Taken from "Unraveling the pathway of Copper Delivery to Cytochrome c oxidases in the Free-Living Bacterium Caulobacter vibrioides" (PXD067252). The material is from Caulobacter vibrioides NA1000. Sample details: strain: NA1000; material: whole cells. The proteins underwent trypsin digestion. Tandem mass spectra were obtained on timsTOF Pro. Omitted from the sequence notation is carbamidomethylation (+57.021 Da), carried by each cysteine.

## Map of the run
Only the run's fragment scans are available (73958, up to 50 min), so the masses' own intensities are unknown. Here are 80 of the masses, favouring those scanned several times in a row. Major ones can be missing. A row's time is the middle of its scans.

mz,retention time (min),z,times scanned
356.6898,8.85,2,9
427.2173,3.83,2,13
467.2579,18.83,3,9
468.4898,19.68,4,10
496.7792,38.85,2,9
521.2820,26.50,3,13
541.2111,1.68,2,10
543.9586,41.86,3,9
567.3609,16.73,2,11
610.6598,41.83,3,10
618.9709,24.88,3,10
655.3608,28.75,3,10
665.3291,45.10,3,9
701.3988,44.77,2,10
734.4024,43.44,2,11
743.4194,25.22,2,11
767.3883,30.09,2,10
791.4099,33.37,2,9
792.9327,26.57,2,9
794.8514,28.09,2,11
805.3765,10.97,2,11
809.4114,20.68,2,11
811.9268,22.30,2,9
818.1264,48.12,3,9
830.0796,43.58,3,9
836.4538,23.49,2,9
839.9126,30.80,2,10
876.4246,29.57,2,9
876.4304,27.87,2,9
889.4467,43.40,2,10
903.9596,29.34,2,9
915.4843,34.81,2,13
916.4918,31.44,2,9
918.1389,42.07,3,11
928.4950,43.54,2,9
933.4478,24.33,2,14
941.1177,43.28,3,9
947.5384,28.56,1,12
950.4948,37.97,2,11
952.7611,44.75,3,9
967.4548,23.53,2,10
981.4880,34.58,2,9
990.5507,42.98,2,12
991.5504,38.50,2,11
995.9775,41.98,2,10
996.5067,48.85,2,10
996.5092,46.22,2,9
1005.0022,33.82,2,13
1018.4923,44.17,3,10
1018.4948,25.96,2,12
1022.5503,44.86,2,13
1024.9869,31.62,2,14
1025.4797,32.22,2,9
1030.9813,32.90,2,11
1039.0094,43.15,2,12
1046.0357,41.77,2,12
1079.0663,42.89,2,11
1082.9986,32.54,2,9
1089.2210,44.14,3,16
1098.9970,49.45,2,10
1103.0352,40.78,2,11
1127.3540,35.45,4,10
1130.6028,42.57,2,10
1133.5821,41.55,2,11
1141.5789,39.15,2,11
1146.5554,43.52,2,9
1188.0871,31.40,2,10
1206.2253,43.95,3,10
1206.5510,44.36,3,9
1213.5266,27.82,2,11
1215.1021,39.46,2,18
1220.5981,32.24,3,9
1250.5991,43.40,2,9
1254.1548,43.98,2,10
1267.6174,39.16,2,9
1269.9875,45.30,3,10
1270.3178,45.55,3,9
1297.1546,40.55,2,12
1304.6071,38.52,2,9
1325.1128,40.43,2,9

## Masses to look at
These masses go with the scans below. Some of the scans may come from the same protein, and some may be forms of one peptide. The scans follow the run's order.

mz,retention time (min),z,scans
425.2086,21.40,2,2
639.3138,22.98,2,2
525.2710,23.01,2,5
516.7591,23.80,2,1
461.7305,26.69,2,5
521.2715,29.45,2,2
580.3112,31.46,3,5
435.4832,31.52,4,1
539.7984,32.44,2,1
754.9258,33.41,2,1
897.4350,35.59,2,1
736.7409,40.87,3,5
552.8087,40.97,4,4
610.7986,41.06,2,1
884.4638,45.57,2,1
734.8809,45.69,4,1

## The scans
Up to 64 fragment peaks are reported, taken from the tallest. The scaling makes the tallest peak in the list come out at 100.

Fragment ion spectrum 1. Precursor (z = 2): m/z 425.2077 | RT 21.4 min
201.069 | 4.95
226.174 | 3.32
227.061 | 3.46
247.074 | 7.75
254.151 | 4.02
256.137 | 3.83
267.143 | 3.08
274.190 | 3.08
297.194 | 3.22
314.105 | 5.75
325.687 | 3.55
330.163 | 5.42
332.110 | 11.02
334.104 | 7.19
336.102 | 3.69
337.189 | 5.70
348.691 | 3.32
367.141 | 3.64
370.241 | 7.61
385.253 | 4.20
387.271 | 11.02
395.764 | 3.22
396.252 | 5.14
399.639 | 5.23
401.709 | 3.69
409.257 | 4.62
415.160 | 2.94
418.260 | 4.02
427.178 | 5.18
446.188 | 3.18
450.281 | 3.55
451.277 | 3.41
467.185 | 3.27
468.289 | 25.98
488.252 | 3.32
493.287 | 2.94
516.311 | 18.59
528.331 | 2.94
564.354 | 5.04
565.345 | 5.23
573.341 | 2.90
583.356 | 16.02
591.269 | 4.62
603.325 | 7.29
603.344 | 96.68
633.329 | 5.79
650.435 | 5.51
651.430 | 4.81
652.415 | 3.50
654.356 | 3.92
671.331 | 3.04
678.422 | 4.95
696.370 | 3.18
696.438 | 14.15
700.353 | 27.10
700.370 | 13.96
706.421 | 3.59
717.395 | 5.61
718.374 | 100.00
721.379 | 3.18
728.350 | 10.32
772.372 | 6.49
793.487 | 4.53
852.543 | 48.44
Labelled peaks: none
Likeliest peptide: not identified

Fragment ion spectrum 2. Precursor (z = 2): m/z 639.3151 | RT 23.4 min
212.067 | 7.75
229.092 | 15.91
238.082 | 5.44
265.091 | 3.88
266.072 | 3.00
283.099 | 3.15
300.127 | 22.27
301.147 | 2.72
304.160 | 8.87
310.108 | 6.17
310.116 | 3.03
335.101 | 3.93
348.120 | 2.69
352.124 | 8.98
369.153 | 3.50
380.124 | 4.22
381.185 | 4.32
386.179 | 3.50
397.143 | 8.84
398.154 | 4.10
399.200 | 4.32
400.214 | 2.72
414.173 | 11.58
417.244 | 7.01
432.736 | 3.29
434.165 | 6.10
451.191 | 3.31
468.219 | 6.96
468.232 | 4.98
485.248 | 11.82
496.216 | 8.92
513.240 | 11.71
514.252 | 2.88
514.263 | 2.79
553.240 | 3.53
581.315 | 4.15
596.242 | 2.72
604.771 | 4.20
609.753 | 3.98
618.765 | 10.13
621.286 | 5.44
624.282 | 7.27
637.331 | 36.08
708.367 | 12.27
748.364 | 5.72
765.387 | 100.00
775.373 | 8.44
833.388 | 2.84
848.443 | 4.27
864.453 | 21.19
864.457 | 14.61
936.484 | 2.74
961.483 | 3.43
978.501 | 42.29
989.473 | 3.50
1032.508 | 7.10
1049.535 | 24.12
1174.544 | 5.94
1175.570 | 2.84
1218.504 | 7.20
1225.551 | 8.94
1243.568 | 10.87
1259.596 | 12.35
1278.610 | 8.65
Labelled peaks: 304.160 y2 | 417.244 y3 | 637.331 y5 | 708.367 y6 | 765.387 y7 | 864.457 y8 | 432.736 y8^2+ | 978.501 y9 | 1049.535 y10 | 229.092 b2 | 300.127 b3 | 414.173 b4 | 513.240 b5 | 400.214 y3-NH3 | 748.364 y7-NH3 | 1032.508 y10-NH3 | 212.067 b2-NH3 | 283.099 b3-NH3 | 397.143 b4-NH3 | 496.216 b5-NH3 | 553.240 b6-NH3 | 386.179 a4 | 485.248 a5 | 399.200 int NANV
Likeliest peptide: NNANVGAGYIER
P(correct): 99%
Competing matches: none in contention

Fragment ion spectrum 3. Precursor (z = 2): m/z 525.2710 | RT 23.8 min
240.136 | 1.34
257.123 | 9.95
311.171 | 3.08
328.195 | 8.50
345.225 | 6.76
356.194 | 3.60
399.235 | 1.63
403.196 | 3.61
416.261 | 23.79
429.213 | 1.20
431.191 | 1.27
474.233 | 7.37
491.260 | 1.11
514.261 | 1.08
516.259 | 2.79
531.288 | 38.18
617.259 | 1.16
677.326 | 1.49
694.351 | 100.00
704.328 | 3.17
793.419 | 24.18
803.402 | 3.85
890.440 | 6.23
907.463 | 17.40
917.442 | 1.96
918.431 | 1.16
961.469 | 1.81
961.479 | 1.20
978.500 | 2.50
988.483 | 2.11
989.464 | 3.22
Labelled peaks: 345.225 y3 | 416.261 y4 | 531.288 y5 | 694.351 y6 | 793.419 y7 | 907.463 y8 | 978.500 y9 | 257.123 b3 | 356.194 b4 | 328.195 y3-NH3 | 399.235 y4-NH3 | 514.261 y5-NH3 | 677.326 y6-NH3 | 890.440 y8-NH3 | 961.469 y9-NH3 | 617.259 b6-NH3
Likeliest peptide: AANVYDAGIR
P(correct): 99%
Competing matches: none in contention

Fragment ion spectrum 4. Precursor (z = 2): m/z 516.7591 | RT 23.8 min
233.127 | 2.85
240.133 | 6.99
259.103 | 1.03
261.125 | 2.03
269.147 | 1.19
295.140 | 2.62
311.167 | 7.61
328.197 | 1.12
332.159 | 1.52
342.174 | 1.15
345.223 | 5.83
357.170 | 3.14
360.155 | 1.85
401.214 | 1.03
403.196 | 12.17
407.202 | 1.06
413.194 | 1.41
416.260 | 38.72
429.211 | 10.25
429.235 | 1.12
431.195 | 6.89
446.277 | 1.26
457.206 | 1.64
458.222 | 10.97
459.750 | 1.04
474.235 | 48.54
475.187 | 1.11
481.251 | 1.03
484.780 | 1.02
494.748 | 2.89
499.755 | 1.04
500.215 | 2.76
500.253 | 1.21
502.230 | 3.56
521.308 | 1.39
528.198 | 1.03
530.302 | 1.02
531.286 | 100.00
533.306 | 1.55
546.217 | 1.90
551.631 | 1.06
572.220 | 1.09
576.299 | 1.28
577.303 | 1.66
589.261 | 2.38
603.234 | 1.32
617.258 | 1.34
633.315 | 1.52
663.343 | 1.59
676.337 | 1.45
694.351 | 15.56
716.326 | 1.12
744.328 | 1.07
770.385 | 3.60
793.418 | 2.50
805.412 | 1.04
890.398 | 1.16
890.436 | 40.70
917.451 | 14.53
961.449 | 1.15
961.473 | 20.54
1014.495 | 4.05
Compared with scan 3, the neutral mass is about 17.02 Da lighter. The peaks in common include that scan's y3, y4, y5, y6 and y7. Moved by the same mass: scan 3's y8 to 890.436, y9 to 961.473.
Labelled peaks: 345.223 y3 | 416.260 y4 | 531.286 y5 | 694.351 y6 | 793.418 y7 | 890.436 y8 | 961.473 y9 | 502.230 b5 | 617.258 b6 | 328.197 y3-NH3 | 676.337 y6-H2O | 474.235 a5 | 589.261 a6 | 360.155 int N(-nh3)VY | 431.195 int AN(-nh3)VY
Likeliest peptide: AAN(-nh3)VYDAGIR
P(correct): 75%
Competing matches: none in contention

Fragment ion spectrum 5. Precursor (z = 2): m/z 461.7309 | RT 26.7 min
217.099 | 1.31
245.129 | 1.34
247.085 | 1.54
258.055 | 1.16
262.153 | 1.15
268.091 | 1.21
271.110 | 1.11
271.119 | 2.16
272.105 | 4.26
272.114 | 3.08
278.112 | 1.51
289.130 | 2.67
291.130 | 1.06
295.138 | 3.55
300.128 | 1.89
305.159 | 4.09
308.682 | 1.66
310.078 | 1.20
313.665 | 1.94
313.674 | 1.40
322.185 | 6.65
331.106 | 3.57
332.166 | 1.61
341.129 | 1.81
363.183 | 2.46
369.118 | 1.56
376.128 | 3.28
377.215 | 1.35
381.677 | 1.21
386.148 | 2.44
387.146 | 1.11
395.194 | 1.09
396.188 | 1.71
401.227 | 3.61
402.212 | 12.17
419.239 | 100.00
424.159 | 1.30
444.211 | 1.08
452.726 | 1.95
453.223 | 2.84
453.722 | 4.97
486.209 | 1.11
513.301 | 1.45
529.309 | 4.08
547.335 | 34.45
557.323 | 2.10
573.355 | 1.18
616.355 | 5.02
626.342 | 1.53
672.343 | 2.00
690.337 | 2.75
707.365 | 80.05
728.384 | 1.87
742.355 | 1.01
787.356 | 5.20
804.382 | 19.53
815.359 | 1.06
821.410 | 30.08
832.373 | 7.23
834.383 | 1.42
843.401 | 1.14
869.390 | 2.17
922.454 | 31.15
Labelled peaks: none
Likeliest peptide: unidentified

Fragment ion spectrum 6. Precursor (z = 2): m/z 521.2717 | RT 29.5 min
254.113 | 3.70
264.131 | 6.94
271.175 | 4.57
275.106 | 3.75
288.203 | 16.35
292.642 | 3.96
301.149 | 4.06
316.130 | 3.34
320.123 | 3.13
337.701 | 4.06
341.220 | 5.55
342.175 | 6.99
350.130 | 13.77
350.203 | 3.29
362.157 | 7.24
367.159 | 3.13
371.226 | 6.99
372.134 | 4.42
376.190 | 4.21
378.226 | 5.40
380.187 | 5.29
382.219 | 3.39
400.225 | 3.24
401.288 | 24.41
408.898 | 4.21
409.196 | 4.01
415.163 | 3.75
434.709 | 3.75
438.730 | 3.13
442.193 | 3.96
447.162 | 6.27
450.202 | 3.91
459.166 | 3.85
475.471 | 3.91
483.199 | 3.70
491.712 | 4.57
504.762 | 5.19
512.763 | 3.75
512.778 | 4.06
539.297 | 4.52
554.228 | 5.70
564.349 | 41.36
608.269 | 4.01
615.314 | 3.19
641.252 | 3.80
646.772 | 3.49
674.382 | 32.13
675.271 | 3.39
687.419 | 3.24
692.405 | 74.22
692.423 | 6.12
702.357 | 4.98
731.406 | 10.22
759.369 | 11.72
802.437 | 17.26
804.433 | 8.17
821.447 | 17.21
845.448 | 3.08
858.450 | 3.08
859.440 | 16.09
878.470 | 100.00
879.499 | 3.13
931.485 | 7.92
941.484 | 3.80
Labelled peaks: 288.203 y2 | 401.288 y3 | 564.349 y4 | 692.405 y5 | 821.447 y6 | 878.470 y7 | 350.130 b3 | 641.252 b5 | 271.175 y2-NH3 | 804.433 y6-NH3 | 512.763 prec-NH3^2+
Likeliest peptide: YGEQYLIR
P(correct): 99%
Competing matches: none in contention

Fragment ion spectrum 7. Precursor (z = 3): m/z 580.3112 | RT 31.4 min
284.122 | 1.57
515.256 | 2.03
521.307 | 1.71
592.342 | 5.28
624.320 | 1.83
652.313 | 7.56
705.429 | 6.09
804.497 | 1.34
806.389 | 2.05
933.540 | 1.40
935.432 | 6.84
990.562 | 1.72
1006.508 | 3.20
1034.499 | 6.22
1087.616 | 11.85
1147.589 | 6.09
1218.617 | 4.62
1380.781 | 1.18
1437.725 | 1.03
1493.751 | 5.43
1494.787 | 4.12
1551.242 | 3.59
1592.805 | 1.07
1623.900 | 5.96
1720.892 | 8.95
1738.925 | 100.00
Labelled peaks: 521.307 y5 | 592.342 y6 | 705.429 y7 | 804.497 y8 | 933.540 y9 | 990.562 y10 | 1087.616 y11 | 1380.781 y13 | 1623.900 y15 | 515.256 b4 | 652.313 b5 | 806.389 b7 | 935.432 b8 | 1034.499 b9 | 1147.589 b10 | 1218.617 b11 | 1493.751 b14 | 1592.805 b15 | 624.320 a5 | 1006.508 a9 | 1738.925 prec | 284.122 int PGE
Likeliest peptide: DKDRHPGEVLAFAGVK
P(correct): 99%
Competing matches: none in contention

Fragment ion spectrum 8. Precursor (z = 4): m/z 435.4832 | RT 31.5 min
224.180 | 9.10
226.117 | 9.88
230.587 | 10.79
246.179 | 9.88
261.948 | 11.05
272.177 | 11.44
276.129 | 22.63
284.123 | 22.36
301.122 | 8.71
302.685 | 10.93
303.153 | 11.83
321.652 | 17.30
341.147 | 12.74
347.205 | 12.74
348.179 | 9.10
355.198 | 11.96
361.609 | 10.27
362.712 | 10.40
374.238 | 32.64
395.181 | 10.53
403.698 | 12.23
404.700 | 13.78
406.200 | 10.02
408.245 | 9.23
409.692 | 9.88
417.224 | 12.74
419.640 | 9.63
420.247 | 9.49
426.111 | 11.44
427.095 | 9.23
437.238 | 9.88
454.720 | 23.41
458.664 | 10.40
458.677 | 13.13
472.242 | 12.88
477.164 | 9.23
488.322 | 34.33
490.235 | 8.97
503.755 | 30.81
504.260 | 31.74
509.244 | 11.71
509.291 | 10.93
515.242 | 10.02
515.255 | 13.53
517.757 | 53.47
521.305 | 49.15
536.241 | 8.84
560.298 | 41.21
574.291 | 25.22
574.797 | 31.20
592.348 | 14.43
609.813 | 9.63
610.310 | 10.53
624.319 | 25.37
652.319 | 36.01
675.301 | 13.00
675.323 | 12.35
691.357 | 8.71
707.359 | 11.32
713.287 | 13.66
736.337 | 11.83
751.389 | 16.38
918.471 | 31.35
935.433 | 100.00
The same neutral mass as scan 7, at another charge and at about the same time. The peaks in common include scan 7's b4, b5, b8, y5 and y6.
Labelled peaks: 246.179 y2 | 374.238 y4 | 521.305 y5 | 592.348 y6 | 515.255 b4 | 652.319 b5 | 403.698 b7^2+ | 935.433 b8 | 517.757 b9^2+ | 574.291 b10^2+ | 609.813 b11^2+ | 226.117 b2-H2O | 341.147 b3-H2O | 395.181 b7-NH3^2+ | 509.244 b9-NH3^2+ | 624.319 a5 | 284.123 int PGE | 574.797 b10^2+ 13C | 610.310 b11^2+ 13C
Likeliest peptide: DKDRHPGEVLAFAGVK
P(correct): 90%
Competing matches: none in contention

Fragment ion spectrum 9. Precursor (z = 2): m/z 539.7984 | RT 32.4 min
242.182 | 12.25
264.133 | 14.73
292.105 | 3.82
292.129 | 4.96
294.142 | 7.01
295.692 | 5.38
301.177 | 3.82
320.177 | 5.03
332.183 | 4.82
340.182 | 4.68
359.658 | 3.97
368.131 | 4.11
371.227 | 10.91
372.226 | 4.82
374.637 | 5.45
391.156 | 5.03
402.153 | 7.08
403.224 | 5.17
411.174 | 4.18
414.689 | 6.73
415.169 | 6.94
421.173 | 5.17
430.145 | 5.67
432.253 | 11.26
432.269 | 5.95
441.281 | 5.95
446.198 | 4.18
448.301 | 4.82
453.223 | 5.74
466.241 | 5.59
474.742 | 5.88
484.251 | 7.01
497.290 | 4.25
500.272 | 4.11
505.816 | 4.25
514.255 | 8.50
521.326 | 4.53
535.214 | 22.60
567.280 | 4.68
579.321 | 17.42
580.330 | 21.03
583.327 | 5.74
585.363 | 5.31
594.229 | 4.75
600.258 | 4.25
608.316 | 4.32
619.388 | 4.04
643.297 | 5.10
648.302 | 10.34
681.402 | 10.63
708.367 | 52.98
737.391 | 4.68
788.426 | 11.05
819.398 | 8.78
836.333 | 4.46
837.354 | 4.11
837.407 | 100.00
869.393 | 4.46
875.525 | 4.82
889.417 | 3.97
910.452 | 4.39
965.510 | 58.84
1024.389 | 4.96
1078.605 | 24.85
Labelled peaks: none
Likeliest peptide: not identified

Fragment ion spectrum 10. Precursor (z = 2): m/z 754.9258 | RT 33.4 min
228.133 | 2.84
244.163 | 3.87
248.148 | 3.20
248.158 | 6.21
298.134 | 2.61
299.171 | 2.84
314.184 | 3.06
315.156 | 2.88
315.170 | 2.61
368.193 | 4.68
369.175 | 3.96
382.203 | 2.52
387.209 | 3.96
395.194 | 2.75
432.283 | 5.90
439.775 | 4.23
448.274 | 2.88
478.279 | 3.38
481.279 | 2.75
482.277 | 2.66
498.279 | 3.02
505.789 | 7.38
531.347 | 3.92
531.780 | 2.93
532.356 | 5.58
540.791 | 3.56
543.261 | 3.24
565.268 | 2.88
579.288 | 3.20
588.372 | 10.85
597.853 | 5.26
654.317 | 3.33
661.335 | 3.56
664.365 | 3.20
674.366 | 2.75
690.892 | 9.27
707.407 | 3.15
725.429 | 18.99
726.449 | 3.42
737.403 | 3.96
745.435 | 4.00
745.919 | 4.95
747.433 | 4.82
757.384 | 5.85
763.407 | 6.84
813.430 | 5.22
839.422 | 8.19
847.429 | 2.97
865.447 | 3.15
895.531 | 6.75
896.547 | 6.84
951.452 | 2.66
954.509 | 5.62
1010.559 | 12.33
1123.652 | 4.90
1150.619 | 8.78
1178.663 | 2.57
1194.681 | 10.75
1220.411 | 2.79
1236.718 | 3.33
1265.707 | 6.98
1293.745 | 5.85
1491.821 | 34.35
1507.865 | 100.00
Labelled peaks: none
Likeliest peptide: no reliable match

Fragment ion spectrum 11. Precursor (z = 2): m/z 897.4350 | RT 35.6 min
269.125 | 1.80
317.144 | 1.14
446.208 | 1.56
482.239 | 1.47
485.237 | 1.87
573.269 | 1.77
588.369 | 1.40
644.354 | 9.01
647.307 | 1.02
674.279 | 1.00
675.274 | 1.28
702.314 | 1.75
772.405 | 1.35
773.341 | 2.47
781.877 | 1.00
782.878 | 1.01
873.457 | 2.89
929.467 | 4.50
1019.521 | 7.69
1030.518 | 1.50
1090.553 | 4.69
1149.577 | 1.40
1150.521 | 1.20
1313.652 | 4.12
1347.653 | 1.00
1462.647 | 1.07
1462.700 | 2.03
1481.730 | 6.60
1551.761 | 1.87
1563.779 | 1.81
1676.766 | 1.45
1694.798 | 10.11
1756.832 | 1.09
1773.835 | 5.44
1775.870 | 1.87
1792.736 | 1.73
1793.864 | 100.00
Labelled peaks: 644.354 y5 | 772.405 y6 | 873.457 y7 | 1149.577 y9 | 1694.798 y14 | 482.239 b5 | 1150.521 b10 | 1676.766 y14-H2O | 1793.864 prec
Likeliest peptide: VPGNNYEFTQPIQMR
P(correct): 90%
Competing matches: none in contention
Another precursor seems to contribute: VMVDGAEAGCDVGGITLK [z=2] - 573.269 b6 | 588.369 y6 | 702.314 b7 | 1019.521 y10 | 1090.553 y11 | 1347.653 y14

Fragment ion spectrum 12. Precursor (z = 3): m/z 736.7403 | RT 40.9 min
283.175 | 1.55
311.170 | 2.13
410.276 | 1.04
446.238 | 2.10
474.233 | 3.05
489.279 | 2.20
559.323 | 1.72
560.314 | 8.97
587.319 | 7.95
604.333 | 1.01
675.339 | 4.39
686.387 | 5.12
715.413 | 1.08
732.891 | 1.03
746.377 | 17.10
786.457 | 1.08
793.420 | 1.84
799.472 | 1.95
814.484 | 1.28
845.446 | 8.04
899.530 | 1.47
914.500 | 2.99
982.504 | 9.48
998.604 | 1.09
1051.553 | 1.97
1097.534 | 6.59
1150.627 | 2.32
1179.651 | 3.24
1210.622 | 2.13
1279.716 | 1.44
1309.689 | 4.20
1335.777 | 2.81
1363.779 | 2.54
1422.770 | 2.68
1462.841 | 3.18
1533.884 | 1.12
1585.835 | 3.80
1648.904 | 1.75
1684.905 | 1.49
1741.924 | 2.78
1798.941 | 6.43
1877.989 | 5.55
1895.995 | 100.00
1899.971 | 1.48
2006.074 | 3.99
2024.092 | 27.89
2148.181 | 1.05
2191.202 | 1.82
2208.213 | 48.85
Labelled peaks: 489.279 y5 | 560.314 y6 | 675.339 y7 | 746.377 y8 | 845.446 y9 | 982.504 y10 | 1097.534 y11 | 1210.622 y12 | 1309.689 y13 | 1422.770 y14 | 1585.835 y15 | 793.420 y15^2+ | 1684.905 y16 | 1741.924 y17 | 1798.941 y18 | 1895.995 y19 | 2024.092 y20 | 410.276 b4 | 786.457 b8 | 899.530 b9 | 998.604 b10 | 1363.779 b13 | 1462.841 b14 | 1533.884 b15 | 1648.904 b16 | 1877.989 y19-H2O | 2006.074 y20-H2O | 1335.777 a13 | 2208.213 prec | 283.175 int KPG | 311.170 int PGGV | 474.233 int PGGVY | 587.319 int PGGVYL
Likeliest peptide: ALKPGGVYLVLDHVADAGSGLR
P(correct): 99%
Competing matches: none in contention

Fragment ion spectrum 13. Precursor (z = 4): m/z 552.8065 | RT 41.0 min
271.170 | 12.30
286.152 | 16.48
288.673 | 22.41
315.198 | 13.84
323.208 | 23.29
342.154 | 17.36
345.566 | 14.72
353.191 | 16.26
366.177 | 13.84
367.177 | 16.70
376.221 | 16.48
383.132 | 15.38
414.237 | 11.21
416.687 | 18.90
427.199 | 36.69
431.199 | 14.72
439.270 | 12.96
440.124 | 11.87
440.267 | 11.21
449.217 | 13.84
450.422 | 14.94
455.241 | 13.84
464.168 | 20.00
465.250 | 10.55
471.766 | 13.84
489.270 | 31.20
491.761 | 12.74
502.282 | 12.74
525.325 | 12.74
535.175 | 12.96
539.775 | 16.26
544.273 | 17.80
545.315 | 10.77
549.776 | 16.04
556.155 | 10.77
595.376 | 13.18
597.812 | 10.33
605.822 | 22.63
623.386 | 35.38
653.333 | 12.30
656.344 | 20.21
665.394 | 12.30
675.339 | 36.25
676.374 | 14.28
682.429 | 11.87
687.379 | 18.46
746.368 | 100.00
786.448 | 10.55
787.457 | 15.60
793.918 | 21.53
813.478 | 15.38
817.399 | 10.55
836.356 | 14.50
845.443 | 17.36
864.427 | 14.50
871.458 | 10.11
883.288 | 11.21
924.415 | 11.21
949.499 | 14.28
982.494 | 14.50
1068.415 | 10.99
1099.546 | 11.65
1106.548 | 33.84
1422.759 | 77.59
The same neutral mass as scan 12, in a different charge state and at about the same time. Shared peaks include scan 12's b8, y5, y7, y8, y9, y10 and y14.
Labelled peaks: 489.270 y5 | 675.339 y7 | 746.368 y8 | 845.443 y9 | 982.494 y10 | 491.761 y10^2+ | 605.822 y12^2+ | 1422.759 y14 | 871.458 y17^2+ | 623.386 b7 | 786.448 b8 | 271.170 y2-NH3 | 414.237 y4-H2O | 366.177 int LDH | 376.221 int VYL
Likeliest peptide: ALKPGGVYLVLDHVADAGSGLR
P(correct): 90%
Competing matches: none in contention

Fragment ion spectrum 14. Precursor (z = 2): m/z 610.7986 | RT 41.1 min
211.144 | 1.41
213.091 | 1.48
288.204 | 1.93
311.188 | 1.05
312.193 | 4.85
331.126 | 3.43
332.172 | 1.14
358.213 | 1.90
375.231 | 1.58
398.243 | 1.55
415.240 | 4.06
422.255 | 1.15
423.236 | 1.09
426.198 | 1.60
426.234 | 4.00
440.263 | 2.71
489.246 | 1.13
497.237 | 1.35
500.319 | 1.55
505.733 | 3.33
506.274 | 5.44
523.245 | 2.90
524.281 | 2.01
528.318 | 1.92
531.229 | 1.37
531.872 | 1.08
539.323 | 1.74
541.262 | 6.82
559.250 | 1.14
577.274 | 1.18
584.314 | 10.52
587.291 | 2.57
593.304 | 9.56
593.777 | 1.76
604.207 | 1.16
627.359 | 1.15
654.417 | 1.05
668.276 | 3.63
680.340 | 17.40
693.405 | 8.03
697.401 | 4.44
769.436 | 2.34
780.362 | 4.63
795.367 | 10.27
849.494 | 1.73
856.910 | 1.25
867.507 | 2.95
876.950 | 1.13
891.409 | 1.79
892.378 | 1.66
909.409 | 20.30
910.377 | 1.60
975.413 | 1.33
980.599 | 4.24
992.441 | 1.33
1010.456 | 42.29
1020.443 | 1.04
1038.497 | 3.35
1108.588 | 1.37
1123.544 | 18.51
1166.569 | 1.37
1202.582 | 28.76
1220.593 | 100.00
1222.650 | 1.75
Labelled peaks: none
Likeliest peptide: no reliable match

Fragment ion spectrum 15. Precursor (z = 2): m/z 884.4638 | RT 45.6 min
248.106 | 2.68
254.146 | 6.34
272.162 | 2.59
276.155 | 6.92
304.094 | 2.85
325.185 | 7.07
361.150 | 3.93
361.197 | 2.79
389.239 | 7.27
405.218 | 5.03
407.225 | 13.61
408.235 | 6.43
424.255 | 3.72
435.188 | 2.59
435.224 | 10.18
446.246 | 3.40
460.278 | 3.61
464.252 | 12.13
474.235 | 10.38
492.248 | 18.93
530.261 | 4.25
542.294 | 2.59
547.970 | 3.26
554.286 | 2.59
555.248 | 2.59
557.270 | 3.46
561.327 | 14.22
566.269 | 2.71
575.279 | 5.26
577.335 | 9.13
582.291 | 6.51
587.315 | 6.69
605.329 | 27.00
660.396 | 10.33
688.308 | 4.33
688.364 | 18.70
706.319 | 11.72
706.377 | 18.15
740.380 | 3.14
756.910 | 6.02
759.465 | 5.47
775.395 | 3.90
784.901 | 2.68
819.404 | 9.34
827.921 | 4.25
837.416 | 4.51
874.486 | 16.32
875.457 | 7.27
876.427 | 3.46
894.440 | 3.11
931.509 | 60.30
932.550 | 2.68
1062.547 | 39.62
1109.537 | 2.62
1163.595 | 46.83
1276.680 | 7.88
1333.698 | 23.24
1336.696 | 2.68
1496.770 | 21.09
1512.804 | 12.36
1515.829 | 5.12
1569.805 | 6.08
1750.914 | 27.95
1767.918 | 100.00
Labelled peaks: 276.155 y2 | 389.239 y3 | 460.278 y4 | 561.327 y5 | 660.396 y6 | 759.465 y7 | 874.486 y8 | 931.509 y9 | 1062.547 y10 | 1163.595 y11 | 1276.680 y12 | 1333.698 y13 | 1496.770 y14 | 827.921 y16^2+ | 272.162 b3 | 435.224 b4 | 492.248 b5 | 605.329 b6 | 706.377 b7 | 837.416 b8 | 894.440 b9 | 740.380 y14-NH3^2+ | 775.395 y15-H2O^2+ | 254.146 b3-H2O | 474.235 b5-H2O | 587.315 b6-H2O | 688.364 b7-H2O | 819.404 b8-H2O | 876.427 b9-H2O | 464.252 a5 | 577.335 a6 | 875.457 prec-H2O^2+ | 1767.918 prec | 304.094 int MGD
Likeliest peptide: LSAYGLTMGDVVTALEK
P(correct): 99%
Competing matches: none in contention

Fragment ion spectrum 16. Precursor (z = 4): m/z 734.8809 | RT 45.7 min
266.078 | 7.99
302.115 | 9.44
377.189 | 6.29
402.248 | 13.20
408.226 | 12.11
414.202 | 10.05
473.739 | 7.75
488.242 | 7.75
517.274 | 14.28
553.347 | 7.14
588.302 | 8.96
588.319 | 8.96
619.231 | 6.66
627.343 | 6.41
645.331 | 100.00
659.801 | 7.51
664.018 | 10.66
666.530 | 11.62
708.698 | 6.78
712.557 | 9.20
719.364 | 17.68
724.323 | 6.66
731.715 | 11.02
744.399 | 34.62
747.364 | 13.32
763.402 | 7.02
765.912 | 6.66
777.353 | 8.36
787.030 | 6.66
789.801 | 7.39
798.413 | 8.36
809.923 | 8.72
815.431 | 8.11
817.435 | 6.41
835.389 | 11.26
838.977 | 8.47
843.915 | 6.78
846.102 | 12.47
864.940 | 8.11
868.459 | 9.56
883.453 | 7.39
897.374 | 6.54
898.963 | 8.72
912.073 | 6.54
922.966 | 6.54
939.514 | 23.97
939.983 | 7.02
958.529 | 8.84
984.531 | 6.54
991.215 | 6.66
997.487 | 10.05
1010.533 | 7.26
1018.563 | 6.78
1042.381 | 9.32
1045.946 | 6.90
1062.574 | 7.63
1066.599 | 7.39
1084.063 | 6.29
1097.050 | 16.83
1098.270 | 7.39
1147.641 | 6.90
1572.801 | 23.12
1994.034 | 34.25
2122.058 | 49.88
Labelled peaks: 402.248 y4 | 517.274 y5 | 588.302 y6 | 645.331 y7 | 744.399 y8 | 815.431 y9 | 408.226 y9^2+ | 765.912 b14^2+ | 939.514 b17^2+ | 2122.058 b19 | 1097.050 b20^2+ | 731.715 b20^3+ | 798.413 y9-NH3
Likeliest peptide: GPEEGKRPLPVQLESFLDEAVGADVAGR
P(correct): 90%
Competing matches: none in contention

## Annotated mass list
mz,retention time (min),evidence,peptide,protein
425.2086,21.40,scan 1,no label,-
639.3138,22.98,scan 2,NNANVGAGYIER,Cobalt-zinc-cadmium resistance protein czcA (A0A0H3CC70)
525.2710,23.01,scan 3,AANVYDAGIR,Methyltransferase (A0A0H3C813)
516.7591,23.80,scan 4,AAN(-nh3)VYDAGIR (uncertain),"Methyltransferase (A0A0H3C813), if the peptide is right"
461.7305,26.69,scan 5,no label,-
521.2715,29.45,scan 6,YGEQYLIR,Cobalt-zinc-cadmium resistance protein czcA (A0A0H3CC70)
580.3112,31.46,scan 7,DKDRHPGEVLAFAGVK,Methyltransferase (A0A0H3C813)
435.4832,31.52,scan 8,DKDRHPGEVLAFAGVK,Methyltransferase (A0A0H3C813)
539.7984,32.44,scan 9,no label,-
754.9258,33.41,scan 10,no label,-
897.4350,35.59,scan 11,VPGNNYEFTQPIQMR,Cobalt-zinc-cadmium resistance protein czcA (A0A0H3CC70)
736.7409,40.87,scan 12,ALKPGGVYLVLDHVADAGSGLR,Methyltransferase (A0A0H3C813)
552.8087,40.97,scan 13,ALKPGGVYLVLDHVADAGSGLR,Methyltransferase (A0A0H3C813)
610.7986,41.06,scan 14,no label,-
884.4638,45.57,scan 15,LSAYGLTMGDVVTALEK,Cobalt-zinc-cadmium resistance protein czcA (A0A0H3CC70)
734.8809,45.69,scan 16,GPEEGKRPLPVQLESFLDEAVGADVAGR,PepSY-associated transmembrane protein (A0A0H3CCE6)

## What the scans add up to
- Scans 2, 6, 11 and 15: 4 peptides of Cobalt-zinc-cadmium resistance protein czcA (CCNA_02473, A0A0H3CC70). These scans cover residues 217-253 and 672-686 of its 1057 residues.
- Scans 3, 7, 8, 12 and 13: 3 peptides of Methyltransferase (CCNA_01415, A0A0H3C813). These scans cover residues 59-74, 181-202 and 241-250 of its 265 residues. Scan 4 may belong here too.